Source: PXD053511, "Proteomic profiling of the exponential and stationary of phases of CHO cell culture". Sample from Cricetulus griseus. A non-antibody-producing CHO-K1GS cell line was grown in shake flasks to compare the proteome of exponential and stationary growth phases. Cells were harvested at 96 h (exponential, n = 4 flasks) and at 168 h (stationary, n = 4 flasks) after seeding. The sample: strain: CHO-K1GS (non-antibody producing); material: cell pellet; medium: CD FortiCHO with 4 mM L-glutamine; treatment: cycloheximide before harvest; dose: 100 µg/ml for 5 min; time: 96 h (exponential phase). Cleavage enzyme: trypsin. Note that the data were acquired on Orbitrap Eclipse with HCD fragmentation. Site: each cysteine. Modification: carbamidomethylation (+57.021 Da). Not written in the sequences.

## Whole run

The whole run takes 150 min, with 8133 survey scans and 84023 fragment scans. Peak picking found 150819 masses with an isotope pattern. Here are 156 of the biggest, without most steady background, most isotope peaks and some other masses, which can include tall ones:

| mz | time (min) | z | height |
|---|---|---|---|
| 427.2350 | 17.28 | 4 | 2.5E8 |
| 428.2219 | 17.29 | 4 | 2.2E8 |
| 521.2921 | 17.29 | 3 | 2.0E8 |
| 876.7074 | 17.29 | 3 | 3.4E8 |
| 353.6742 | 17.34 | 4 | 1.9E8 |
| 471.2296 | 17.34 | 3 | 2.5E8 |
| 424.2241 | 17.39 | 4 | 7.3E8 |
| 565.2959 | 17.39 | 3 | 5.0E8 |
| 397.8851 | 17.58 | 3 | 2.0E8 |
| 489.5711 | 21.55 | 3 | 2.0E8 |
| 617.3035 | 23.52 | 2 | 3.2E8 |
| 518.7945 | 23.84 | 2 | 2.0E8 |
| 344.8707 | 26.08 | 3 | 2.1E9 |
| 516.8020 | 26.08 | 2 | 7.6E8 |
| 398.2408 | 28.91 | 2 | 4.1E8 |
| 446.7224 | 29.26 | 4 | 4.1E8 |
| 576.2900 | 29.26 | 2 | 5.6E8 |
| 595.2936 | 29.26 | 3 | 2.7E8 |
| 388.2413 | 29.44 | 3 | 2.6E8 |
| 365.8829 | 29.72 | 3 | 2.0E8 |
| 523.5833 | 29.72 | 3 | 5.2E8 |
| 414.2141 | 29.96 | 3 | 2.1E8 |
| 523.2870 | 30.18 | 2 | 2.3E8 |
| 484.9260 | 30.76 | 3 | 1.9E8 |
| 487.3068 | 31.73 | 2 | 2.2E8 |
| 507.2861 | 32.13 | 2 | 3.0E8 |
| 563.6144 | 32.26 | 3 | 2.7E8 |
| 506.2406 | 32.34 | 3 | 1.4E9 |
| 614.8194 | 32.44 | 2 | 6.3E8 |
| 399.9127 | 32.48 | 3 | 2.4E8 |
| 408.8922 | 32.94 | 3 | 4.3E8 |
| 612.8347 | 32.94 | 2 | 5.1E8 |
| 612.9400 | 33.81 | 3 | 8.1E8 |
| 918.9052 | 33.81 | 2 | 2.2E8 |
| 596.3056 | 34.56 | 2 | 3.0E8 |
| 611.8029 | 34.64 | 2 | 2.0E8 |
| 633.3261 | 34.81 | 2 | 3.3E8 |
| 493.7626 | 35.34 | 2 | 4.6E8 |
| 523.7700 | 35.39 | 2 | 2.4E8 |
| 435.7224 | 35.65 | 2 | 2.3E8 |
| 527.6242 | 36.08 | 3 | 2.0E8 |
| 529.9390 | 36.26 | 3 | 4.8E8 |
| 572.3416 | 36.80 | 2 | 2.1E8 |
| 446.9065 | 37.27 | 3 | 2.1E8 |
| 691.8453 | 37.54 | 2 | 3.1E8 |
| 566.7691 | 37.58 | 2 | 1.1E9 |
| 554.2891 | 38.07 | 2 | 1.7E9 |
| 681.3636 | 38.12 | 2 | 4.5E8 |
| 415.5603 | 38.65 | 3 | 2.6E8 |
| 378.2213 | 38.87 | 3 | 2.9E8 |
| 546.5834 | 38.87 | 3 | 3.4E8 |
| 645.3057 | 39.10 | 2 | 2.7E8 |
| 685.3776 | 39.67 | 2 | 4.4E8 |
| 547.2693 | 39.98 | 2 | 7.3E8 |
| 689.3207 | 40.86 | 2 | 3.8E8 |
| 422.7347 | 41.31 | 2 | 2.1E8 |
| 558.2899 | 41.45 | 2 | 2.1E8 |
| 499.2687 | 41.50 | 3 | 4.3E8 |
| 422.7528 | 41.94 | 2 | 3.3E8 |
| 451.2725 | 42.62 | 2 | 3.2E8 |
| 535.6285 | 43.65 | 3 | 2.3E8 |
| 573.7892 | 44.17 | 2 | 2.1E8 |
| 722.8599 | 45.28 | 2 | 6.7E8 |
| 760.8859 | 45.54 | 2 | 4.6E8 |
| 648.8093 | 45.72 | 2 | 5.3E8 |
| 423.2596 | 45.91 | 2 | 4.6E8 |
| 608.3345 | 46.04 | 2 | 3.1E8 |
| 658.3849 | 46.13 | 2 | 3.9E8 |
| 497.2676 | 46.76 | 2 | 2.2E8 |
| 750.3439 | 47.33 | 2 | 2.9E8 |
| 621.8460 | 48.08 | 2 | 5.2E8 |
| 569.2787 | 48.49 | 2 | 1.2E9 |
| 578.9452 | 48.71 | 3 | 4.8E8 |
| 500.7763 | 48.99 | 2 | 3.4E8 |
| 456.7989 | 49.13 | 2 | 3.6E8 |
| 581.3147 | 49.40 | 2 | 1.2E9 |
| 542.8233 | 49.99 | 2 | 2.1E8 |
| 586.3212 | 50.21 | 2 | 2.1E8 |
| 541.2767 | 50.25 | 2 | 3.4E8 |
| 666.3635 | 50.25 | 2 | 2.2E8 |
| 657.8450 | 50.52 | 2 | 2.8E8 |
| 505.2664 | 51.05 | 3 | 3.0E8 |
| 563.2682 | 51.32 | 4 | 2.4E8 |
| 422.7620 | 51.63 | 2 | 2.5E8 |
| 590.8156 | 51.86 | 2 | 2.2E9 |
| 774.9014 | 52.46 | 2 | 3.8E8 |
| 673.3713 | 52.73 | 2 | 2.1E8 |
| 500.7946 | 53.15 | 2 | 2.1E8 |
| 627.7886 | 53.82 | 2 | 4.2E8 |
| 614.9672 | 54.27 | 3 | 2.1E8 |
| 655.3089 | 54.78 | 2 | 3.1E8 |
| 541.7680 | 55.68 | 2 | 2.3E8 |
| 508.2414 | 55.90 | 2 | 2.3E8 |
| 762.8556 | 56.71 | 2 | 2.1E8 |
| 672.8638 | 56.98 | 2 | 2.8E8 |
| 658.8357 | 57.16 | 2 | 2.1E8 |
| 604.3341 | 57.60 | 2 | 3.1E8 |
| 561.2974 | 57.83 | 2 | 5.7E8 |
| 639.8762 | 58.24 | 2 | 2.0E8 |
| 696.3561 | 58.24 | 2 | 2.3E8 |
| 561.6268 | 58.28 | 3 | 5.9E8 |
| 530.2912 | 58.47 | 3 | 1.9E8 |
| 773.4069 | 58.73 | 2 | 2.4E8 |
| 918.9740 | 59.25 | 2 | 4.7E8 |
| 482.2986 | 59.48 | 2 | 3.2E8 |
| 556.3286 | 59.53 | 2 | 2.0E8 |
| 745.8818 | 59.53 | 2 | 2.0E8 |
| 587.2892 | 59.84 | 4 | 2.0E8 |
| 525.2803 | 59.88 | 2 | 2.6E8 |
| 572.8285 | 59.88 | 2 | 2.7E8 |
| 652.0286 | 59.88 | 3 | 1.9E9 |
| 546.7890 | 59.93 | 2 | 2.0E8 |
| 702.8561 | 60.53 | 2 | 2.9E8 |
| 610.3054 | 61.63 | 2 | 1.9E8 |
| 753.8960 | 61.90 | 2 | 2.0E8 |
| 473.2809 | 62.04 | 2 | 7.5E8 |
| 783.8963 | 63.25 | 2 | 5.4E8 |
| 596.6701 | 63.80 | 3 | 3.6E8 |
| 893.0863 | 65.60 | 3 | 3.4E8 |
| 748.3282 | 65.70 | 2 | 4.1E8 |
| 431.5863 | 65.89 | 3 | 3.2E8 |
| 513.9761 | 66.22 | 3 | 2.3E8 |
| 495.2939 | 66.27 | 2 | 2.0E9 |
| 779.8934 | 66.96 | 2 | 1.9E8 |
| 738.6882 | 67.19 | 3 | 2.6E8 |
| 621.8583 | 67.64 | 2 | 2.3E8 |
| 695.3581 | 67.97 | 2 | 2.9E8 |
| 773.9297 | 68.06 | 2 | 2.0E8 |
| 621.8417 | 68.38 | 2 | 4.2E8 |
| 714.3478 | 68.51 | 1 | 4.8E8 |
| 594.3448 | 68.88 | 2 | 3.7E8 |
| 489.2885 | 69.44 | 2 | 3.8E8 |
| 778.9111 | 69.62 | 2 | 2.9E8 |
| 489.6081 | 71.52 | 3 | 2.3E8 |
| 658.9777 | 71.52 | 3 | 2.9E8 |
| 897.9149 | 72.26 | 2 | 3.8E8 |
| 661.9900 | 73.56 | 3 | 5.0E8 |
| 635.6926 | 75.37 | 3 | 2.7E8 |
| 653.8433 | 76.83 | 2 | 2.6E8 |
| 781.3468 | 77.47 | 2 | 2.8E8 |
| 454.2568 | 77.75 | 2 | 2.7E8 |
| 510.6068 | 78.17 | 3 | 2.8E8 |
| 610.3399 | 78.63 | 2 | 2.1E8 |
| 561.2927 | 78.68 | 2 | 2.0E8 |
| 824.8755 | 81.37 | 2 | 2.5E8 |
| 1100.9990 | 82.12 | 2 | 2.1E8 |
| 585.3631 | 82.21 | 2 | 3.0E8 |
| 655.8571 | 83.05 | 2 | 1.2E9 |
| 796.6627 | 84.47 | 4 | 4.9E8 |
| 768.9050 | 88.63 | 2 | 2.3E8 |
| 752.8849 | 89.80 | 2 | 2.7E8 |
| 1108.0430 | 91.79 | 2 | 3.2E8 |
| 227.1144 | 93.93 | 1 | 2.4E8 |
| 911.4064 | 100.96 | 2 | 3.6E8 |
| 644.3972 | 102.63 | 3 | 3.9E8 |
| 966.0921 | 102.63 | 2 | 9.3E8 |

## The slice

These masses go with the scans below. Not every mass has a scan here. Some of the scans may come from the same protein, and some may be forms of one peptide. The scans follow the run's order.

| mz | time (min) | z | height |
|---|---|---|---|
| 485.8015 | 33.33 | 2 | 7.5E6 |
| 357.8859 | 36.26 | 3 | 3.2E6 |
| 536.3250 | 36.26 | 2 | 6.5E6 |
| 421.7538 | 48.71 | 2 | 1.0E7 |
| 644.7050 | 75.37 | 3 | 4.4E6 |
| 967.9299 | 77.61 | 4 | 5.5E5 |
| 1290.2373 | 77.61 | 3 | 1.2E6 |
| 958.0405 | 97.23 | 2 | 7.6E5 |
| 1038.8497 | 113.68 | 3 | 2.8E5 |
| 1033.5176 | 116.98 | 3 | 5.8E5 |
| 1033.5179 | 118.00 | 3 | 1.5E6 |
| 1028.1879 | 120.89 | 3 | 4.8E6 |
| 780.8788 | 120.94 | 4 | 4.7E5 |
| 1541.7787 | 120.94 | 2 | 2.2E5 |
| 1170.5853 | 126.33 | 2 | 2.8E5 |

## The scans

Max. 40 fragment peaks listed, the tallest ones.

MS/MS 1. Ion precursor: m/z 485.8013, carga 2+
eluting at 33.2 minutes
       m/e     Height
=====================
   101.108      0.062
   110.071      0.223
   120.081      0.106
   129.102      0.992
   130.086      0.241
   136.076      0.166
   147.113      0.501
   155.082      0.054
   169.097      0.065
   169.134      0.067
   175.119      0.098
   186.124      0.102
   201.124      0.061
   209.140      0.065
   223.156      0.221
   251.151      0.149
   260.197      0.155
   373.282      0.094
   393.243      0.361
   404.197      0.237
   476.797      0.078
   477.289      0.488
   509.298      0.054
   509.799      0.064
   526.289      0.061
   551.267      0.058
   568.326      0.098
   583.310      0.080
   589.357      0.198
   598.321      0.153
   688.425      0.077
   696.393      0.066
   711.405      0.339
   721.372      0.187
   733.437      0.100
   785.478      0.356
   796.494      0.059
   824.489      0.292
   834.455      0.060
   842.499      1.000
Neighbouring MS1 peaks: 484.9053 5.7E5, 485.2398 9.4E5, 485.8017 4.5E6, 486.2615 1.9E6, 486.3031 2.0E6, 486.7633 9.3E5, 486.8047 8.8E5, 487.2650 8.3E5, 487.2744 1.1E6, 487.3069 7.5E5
Assignment: KGPVSELLK [0.99]
From: Cathepsin D (Ctsd, G3I4W7)
Peaks accounted for: 147.11 is y1 +K; 260.20 is y2 +L; 373.28 is y3 +L; 589.36 is y5 +SE; 688.43 is y6 +V; 785.48 is y7 +P; 393.24 is y7^2+; 842.50 is y8 +G; 186.12 is b2 +KG; 598.32 is b6; 711.41 is b7 +L; 824.49 is b8 +L; 129.10 is y1-H2O; 130.09 is y1-NH3; 169.10 is b2-NH3; 101.11 is a1; 796.49 is a8; 476.80 is precursor-H2O^2+; 477.29 is precursor-NH3^2+; 155.08 is int. GP; 526.29 is int. PVSEL

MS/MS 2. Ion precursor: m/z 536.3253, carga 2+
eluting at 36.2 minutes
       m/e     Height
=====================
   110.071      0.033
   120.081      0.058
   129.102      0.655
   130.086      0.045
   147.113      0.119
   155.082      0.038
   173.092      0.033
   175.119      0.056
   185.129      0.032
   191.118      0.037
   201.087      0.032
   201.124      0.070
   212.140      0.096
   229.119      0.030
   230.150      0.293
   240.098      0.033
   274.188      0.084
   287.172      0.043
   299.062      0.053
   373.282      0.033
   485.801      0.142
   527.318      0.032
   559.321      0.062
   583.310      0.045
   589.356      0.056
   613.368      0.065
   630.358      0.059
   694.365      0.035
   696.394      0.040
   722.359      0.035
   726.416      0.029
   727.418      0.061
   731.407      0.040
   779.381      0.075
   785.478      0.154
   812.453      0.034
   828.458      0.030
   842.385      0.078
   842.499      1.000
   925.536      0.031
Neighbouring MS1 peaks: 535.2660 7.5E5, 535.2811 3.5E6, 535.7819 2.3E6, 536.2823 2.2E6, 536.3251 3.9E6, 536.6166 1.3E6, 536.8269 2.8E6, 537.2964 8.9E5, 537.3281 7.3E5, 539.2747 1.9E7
Against scan 1, this peptide measures about 101.05 Da heavier. Recurring here: scan 1's y1, y3, y5, y7 and y8. Moved by the same mass: scan 1's b2 to 287.17 (b3 here), b7 to 812.45 (b8 here), b8 to 925.54 (b9 here).
Assignment: TKGPVSELLK [0.99]
From: Cathepsin D (Ctsd, G3I4W7)
Peaks accounted for: 147.11 is y1 +K; 373.28 is y3 +LL; 589.36 is y5 +SE; 785.48 is y7 +PV; 842.50 is y8 +G; 485.80 is y9^2+ +K; 230.15 is b2 +TK; 287.17 is b3 +G; 812.45 is b8; 925.54 is b9 +L; 129.10 is y1-H2O; 130.09 is y1-NH3; 212.14 is b2-H2O; 527.32 is precursor-H2O^2+; 155.08 is int. GP

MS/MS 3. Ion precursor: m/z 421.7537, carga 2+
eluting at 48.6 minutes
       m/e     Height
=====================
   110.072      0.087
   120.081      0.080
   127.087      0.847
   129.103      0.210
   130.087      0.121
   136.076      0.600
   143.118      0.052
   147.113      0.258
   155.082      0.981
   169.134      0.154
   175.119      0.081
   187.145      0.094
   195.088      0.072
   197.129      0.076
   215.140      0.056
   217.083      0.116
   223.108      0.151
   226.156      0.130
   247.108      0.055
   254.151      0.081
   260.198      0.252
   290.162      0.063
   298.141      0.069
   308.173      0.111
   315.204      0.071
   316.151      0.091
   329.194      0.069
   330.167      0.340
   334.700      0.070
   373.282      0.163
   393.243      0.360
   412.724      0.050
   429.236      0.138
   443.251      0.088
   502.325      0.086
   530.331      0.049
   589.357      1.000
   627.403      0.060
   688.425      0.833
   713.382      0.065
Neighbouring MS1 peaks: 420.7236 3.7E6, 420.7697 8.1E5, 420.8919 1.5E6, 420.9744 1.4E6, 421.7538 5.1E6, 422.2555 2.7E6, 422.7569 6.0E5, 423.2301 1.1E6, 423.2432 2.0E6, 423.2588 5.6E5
Compared with scan 1, this peptide measures about 128.10 Da lighter. Recurring here: that scan's y1, y2, y3, y5, y6 and y7^2+.
Assignment: GPVSELLK [0.99]
From: Cathepsin D (Ctsd, G3I4W7)
Peaks accounted for: 147.11 is y1 +K; 260.20 is y2 +L; 373.28 is y3 +L; 502.33 is y4 +E; 589.36 is y5 +S; 688.43 is y6 +V; 393.24 is y7^2+ +P; 155.08 is b2 +GP; 254.15 is b3 +V; 129.10 is y1-H2O; 130.09 is y1-NH3; 127.09 is a2; 226.16 is a3; 169.13 is int. PV-CO; 197.13 is int. PV; 217.08 is int. SE; 298.14 is int. VSE-H2O; 316.15 is int. VSE; 330.17 is int. SEL; 429.24 is int. VSEL; 443.25 is int. SELL

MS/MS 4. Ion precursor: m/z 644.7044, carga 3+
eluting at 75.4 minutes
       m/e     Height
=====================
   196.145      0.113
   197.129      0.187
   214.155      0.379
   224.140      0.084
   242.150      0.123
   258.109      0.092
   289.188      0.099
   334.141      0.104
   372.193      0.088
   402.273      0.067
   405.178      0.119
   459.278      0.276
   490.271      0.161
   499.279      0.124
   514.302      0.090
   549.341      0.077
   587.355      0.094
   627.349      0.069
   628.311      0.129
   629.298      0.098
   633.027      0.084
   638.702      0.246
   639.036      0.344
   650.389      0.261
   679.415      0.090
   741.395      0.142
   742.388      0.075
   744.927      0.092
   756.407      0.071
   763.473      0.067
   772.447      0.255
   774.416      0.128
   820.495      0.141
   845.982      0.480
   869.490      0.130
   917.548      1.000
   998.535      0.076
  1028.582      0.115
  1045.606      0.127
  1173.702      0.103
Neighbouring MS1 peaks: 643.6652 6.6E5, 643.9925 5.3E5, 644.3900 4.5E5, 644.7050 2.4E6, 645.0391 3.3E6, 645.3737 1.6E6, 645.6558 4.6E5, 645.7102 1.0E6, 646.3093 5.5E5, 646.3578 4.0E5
Assignment: QIFGEAIKQPGITFIAAK [0.99]
From: Cathepsin D (Ctsd, G3I4W7)
Peaks accounted for: 289.19 is y3 +AAK; 402.27 is y4 +I; 549.34 is y5 +F; 650.39 is y6 +T; 763.47 is y7 +I; 820.50 is y8 +G; 917.55 is y9 +P; 459.28 is y9^2+; 1045.61 is y10 +Q; 1173.70 is y11 +K; 587.36 is y11^2+; 679.42 is y13^2+ +AI; 772.45 is y15^2+ +GE; 845.98 is y16^2+ +F; 242.15 is b2 +QI; 1028.58 is y10-NH3; 514.30 is y10-H2O^2+; 224.14 is b2-H2O; 372.19 is b3-NH3; 628.31 is b6-H2O; 629.30 is b6-NH3; 741.40 is b7-H2O; 869.49 is b8-H2O; 998.54 is b9-NH3; 499.28 is b9-H2O^2+; 214.16 is a2; 638.70 is precursor-H2O^3+; 639.04 is precursor-NH3^3+; 258.11 is int. GEA; 334.14 is int. FGE; 405.18 is int. FGEA

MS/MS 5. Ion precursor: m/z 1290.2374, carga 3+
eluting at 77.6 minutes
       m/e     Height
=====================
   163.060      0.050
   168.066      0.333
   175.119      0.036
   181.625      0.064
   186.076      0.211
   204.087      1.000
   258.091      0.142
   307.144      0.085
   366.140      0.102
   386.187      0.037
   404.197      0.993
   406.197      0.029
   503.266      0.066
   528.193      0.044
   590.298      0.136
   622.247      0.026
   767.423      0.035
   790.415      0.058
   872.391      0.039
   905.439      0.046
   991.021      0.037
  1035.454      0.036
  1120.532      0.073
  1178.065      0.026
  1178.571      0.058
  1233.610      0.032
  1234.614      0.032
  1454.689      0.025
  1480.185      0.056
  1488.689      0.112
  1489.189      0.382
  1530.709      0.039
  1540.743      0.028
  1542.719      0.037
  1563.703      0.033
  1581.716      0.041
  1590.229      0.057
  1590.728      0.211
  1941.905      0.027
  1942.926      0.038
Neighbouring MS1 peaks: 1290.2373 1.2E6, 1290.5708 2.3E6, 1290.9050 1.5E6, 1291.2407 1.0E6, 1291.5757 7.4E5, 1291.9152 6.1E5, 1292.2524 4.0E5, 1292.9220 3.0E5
Assignment: N(+892.32)GTSFDIHYGSGSLSGYLSQDTVSVPCK [0.90]
From: Cathepsin D (Ctsd, G3I4W7)
Peaks accounted for: 307.14 is y2 +CK; 404.20 is y3 +P; 503.27 is y4 +V; 590.30 is y5 +S; 790.42 is y7 +TV; 905.44 is y8 +D; 1120.53 is y10 +SQ; 1233.61 is y11 +L; 1540.74 is y14 +SGY; 1178.07 is y22^2+; 622.25 is b6; 872.39 is b8 +IH; 1035.45 is b9 +Y; 386.19 is y3-H2O; 168.07 is HexNAc-2H2O oxonium; 186.08 is HexNAc-H2O oxonium; 204.09 is HexNAc oxonium; 366.14 is HexHexNAc oxonium; 528.19 is Hex2HexNAc oxonium; 1488.69 is Y0^2+; 1590.23 is Y1^2+; 258.09 is int. PC; 1178.57 is y22^2+ isotope; 1234.61 is y11 isotope; 1489.19 is Y0^2+ isotope

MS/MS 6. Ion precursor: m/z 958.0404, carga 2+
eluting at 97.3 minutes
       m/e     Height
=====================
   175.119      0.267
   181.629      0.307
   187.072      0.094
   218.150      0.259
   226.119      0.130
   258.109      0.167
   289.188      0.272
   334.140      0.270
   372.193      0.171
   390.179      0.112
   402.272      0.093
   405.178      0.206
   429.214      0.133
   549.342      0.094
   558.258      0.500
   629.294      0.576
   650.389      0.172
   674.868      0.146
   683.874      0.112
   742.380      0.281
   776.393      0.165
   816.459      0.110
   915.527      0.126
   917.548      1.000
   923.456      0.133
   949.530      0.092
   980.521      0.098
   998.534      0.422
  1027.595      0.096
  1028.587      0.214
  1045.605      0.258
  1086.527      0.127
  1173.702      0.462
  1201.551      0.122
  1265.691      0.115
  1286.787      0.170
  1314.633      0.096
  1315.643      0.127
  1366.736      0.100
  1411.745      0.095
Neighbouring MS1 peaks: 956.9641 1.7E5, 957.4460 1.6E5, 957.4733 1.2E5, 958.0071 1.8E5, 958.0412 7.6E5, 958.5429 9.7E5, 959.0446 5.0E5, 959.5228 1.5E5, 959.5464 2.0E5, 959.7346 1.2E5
Against scan 4, this peptide measures about 17.03 Da lighter. The peaks in common include that scan's y3, y4, y5, y6, y9, y10 and y11.
Assignment: (-17.03)-QIFGEAIKQPGITFIAAK [0.99]
From: Cathepsin D (Ctsd, G3I4W7)
Peaks accounted for: 218.15 is y2 +AK; 289.19 is y3 +A; 402.27 is y4 +I; 549.34 is y5 +F; 650.39 is y6 +T; 917.55 is y9 +PGI; 1045.61 is y10 +Q; 1173.70 is y11 +K; 1286.79 is y12 +I; 372.19 is b3 +(-17.03)-QIF; 429.21 is b4 +G; 558.26 is b5 +E; 629.29 is b6 +A; 742.38 is b7 +I; 998.53 is b9 +KQ; 1265.69 is b12 +PGI; 1366.74 is b13 +T; 683.87 is b13^2+; 1027.60 is y10-H2O; 1028.59 is y10-NH3; 980.52 is b9-H2O; 674.87 is b13-H2O^2+; 949.53 is precursor-NH3^2+; 187.07 is int. GE; 226.12 is int. QP; 258.11 is int. GEA; 334.14 is int. FGE; 405.18 is int. FGEA

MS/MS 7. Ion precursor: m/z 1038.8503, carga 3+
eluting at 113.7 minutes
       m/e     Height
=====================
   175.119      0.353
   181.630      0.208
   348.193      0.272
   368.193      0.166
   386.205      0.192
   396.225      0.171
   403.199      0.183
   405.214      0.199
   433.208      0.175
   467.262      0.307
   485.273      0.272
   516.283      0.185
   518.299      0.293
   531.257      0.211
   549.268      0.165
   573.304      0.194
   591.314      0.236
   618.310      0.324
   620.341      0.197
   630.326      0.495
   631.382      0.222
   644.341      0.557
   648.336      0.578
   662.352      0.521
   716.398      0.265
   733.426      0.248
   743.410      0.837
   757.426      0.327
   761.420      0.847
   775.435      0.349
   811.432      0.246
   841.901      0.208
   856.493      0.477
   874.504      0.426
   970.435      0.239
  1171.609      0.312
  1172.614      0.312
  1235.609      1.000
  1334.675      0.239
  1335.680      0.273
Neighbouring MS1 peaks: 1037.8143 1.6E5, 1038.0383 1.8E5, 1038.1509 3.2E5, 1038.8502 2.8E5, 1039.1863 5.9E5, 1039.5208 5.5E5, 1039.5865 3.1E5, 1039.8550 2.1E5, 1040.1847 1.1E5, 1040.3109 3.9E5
Assignment: FDGILGM(+15.99)GYPSISVNNVVPVFDNLM(+15.99)QQK [0.60]
From: Cathepsin D (Ctsd, G3I4W7), if the peptide is right
Peaks accounted for: 1235.61 is y10; 618.31 is y10^2+; 1334.68 is y11 +V; 433.21 is b4; 970.44 is b9; 386.21 is y3-NH3; 1171.61 is y10-CH4SO; 405.21 is a4; 1172.61 is y10-CH4SO isotope; 1335.68 is y11 isotope

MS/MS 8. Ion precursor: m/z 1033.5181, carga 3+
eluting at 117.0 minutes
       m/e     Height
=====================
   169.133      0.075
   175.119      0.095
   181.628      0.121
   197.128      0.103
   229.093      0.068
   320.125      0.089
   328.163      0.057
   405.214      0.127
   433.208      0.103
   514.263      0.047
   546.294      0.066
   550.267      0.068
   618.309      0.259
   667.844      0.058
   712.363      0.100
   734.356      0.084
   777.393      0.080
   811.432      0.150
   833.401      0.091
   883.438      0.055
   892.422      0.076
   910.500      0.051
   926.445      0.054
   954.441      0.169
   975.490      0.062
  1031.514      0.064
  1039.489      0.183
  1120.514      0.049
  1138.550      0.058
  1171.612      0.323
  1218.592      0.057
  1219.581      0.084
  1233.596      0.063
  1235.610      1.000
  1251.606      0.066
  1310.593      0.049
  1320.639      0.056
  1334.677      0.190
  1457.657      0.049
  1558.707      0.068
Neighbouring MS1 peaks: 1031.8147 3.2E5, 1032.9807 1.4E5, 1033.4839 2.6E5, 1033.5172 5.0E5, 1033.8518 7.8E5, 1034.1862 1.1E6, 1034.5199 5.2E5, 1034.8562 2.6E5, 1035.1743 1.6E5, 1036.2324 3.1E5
Assignment: FDGILGMGYPSISVNNVVPVFDNLM(+15.99)QQK [0.90]
From: Cathepsin D (Ctsd, G3I4W7)
Peaks accounted for: 550.27 is y4; 777.39 is y6 +NL; 892.42 is y7 +D; 1039.49 is y8 +F; 1138.55 is y9 +V; 1235.61 is y10 +P; 618.31 is y10^2+; 1334.68 is y11 +V; 667.84 is y11^2+; 320.13 is b3 +FDG; 433.21 is b4 +I; 546.29 is b5 +L; 734.36 is b7 +GM; 954.44 is b9 +GY; 1251.61 is b12 +PSI; 975.49 is y8-CH4SO; 1171.61 is y10-CH4SO; 1218.59 is y10-NH3; 1120.51 is b11-H2O; 1233.60 is b12-H2O; 1320.64 is b13-H2O; 405.21 is a4; 926.45 is a9; 169.13 is int. VP-CO; 197.13 is int. VP; 229.09 is int. NN; 328.16 is int. VNN

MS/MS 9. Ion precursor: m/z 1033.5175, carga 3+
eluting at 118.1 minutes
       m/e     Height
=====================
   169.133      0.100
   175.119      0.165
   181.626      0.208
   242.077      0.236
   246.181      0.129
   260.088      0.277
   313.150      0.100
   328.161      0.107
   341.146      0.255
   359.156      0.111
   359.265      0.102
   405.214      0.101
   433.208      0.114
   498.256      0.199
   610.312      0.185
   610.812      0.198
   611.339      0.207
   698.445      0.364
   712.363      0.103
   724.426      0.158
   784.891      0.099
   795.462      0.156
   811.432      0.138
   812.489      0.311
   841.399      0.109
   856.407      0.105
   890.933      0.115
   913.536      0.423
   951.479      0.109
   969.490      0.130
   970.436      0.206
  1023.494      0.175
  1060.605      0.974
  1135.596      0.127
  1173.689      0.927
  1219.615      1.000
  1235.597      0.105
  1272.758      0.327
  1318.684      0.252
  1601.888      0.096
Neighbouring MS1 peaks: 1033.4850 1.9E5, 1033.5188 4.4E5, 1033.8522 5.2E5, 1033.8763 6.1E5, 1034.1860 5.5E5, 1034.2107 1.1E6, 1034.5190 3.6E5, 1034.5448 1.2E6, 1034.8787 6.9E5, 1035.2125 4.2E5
Assignment: FDGILGM(+15.99)GYPSISVNNVVPVFDNLMQQK [0.60]
From: Cathepsin D (Ctsd, G3I4W7), if the peptide is right
Peaks accounted for: 1023.49 is y8; 1219.62 is y10 +PV; 610.31 is y10^2+; 1318.68 is y11 +V; 433.21 is b4; 970.44 is b9; 405.21 is a4; 328.16 is int. VNN; 610.81 is y10^2+ isotope
Apparently also in the isolation window: DGSVPLSAEILAGGCAGGSQVIFTNPLEIVK (3+), giving 246.18 is y2; 260.09 is b3; 359.16 is b4; 359.27 is y3; 698.45 is y6; 812.49 is y7; 856.41 is b9; 913.54 is y8; 969.49 is b10; 1060.61 is y9; 1173.69 is y10; 1272.76 is y11; 1601.89 is y15

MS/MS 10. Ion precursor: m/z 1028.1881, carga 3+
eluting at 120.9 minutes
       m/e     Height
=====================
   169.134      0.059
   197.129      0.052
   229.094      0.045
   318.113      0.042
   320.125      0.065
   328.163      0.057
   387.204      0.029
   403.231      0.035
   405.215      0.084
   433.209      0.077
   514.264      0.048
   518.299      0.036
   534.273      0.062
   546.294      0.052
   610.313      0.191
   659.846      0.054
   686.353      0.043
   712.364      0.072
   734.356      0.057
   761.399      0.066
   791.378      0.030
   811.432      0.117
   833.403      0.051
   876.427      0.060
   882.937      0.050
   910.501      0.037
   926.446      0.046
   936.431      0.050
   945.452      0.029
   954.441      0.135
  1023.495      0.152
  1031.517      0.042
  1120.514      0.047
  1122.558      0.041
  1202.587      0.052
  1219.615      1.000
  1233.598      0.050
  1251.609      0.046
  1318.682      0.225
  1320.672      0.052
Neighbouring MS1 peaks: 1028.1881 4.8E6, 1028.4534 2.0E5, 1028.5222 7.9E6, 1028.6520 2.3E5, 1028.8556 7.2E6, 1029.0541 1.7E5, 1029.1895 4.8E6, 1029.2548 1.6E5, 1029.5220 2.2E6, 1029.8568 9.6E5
Compared with scan 8, this peptide measures about 15.99 Da lighter. Shared peaks include that scan's b3, b4, b5, b7, b9 and b12. Moved by the same mass: scan 8's y4 to 534.27, y6 to 761.40, y7 to 876.43, y8 to 1023.50, y9 to 1122.56.
Assignment: FDGILGMGYPSISVNNVVPVFDNLMQQK [0.99]
From: Cathepsin D (Ctsd, G3I4W7)
Peaks accounted for: 403.23 is y3 +QQK; 534.27 is y4 +M; 761.40 is y6 +NL; 876.43 is y7 +D; 1023.50 is y8 +F; 1122.56 is y9 +V; 1219.62 is y10 +P; 610.31 is y10^2+; 1318.68 is y11 +V; 659.85 is y11^2+; 320.13 is b3 +FDG; 433.21 is b4 +I; 546.29 is b5 +L; 734.36 is b7 +GM; 791.38 is b8 +G; 954.44 is b9 +Y; 1251.61 is b12 +PSI; 1202.59 is y10-NH3; 936.43 is b9-H2O; 1120.51 is b11-H2O; 1233.60 is b12-H2O; 405.22 is a4; 518.30 is a5; 926.45 is a9; 169.13 is int. VP-CO; 197.13 is int. VP; 229.09 is int. NN; 328.16 is int. VNN; 686.35 is int. PVFDNL

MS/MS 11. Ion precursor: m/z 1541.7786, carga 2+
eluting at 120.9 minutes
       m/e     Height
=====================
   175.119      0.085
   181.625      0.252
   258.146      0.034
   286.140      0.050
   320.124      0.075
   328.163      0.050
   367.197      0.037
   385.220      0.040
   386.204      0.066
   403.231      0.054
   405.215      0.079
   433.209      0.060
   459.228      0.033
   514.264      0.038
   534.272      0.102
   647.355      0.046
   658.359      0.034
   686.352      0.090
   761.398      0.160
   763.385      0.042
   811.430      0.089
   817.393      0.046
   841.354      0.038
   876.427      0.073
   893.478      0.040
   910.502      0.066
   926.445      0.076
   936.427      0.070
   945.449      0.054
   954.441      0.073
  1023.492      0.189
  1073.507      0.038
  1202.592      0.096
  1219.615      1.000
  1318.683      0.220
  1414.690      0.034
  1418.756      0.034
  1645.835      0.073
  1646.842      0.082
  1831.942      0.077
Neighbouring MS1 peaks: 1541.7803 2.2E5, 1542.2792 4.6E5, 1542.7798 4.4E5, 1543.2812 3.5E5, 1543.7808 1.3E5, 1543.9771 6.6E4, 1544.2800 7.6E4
The same neutral mass as scan 10, at another charge and at about the same time. Recurring here: that scan's b9, y3, y4, y6, y7, y8, y10 and y11.
Assignment: FDGILGMGYPSISVNNVVPVFDNLMQQK [0.90]
From: Cathepsin D (Ctsd, G3I4W7)
Peaks accounted for: 403.23 is y3 +QQK; 534.27 is y4 +M; 647.36 is y5 +L; 761.40 is y6 +N; 876.43 is y7 +D; 1023.49 is y8 +F; 1219.62 is y10 +PV; 1318.68 is y11 +V; 1645.84 is y14 +NNV; 1831.94 is y16 +SV; 320.12 is b3 +FDG; 433.21 is b4 +I; 954.44 is b9; 258.15 is y2-NH3; 385.22 is y3-H2O; 386.20 is y3-NH3; 1202.59 is y10-NH3; 936.43 is b9-H2O; 405.22 is a4; 926.45 is a9; 286.14 is int. DGI; 328.16 is int. VNN; 686.35 is int. PVFDNL; 1646.84 is y14 isotope

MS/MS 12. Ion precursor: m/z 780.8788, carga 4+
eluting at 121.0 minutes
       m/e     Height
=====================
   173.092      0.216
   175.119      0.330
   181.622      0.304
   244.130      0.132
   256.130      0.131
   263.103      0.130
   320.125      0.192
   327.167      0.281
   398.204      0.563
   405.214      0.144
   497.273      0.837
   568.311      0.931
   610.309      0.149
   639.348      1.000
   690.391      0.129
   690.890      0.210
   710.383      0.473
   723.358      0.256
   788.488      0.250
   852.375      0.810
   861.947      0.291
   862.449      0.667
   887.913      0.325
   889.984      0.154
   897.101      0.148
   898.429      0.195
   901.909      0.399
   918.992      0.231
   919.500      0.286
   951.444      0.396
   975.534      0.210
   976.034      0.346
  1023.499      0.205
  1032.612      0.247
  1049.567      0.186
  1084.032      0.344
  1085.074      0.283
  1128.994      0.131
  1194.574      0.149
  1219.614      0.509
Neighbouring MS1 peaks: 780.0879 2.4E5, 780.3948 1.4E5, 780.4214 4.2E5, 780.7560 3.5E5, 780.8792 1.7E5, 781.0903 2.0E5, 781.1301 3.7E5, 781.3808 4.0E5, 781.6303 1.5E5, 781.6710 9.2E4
Assignment: none found

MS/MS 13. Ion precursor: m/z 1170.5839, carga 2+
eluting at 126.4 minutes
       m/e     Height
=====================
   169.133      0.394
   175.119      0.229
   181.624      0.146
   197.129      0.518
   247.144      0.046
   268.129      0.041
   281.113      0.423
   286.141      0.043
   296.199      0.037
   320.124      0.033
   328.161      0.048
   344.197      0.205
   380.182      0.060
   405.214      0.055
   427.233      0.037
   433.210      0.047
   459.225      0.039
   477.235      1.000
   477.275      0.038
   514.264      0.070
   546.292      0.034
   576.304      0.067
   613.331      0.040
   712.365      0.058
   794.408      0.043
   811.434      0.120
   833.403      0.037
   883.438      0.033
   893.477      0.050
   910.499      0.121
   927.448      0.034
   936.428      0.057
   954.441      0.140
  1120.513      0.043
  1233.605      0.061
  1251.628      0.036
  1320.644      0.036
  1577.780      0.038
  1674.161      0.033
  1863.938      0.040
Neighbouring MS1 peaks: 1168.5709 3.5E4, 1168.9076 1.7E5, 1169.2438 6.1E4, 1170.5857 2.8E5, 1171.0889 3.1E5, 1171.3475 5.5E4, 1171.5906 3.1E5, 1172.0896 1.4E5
Compared with scan 10, this peptide measures about 742.39 Da lighter. The peaks in common include that scan's b3, b4, b5 and b9. Moved by the same mass: that scan's y8 to 281.11 (y2 here), y10 to 477.24 (y4 here), y11 to 576.30 (y5 here).
Assignment: FDGILGMGYPSISVNNVVPVFD [0.90]
From: Cathepsin D (Ctsd, G3I4W7)
Peaks accounted for: 281.11 is y2 +FD; 380.18 is y3 +V; 477.24 is y4 +P; 576.30 is y5 +V; 320.12 is b3 +FDG; 433.21 is b4 +I; 546.29 is b5 +L; 954.44 is b9; 1863.94 is b18; 459.23 is y4-H2O; 936.43 is b9-H2O; 1120.51 is b11-H2O; 1233.61 is b12-H2O; 1320.64 is b13-H2O; 405.21 is a4; 169.13 is int. VP-CO; 197.13 is int. VP; 247.14 is int. VF; 286.14 is int. DGI; 296.20 is int. VVP; 328.16 is int. VNN; 344.20 is int. PVF; 427.23 is int. VNNV

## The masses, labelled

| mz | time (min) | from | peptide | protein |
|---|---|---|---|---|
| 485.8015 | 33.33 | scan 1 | KGPVSELLK | Ctsd |
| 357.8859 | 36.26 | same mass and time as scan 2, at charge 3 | TKGPVSELLK | Ctsd |
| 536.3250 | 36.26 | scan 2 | TKGPVSELLK | Ctsd |
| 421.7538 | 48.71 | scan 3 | GPVSELLK | Ctsd |
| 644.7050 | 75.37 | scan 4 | QIFGEAIKQPGITFIAAK | Ctsd |
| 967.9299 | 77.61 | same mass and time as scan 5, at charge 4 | N(+892.32)GTSFDIHYGSGSLSGYLSQDTVSVPCK | Ctsd |
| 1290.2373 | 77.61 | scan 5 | N(+892.32)GTSFDIHYGSGSLSGYLSQDTVSVPCK | Ctsd |
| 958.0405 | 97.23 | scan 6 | (-17.03)-QIFGEAIKQPGITFIAAK | Ctsd |
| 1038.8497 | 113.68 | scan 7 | FDGILGM(+15.99)GYPSISVNNVVPVFDNLM(+15.99)QQK (uncertain) | Ctsd, if the peptide is right |
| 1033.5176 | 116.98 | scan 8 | FDGILGMGYPSISVNNVVPVFDNLM(+15.99)QQK | Ctsd |
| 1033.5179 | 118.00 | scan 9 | FDGILGM(+15.99)GYPSISVNNVVPVFDNLMQQK (uncertain) | Ctsd, if the peptide is right |
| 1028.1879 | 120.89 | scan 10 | FDGILGMGYPSISVNNVVPVFDNLMQQK | Ctsd |
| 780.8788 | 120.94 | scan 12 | unassigned | - |
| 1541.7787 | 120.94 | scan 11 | FDGILGMGYPSISVNNVVPVFDNLMQQK | Ctsd |
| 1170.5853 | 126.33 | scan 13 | FDGILGMGYPSISVNNVVPVFD | Ctsd |

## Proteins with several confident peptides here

- Scans 1, 2, 3, 4, 5, 6, 8, 10, 11 and 13: 7 peptides of Cathepsin D (Ctsd, G3I4W7). These scans cover residues 63-72, 134-161 and 173-218 of its 408 residues. Scans 7 and 9 may belong here too.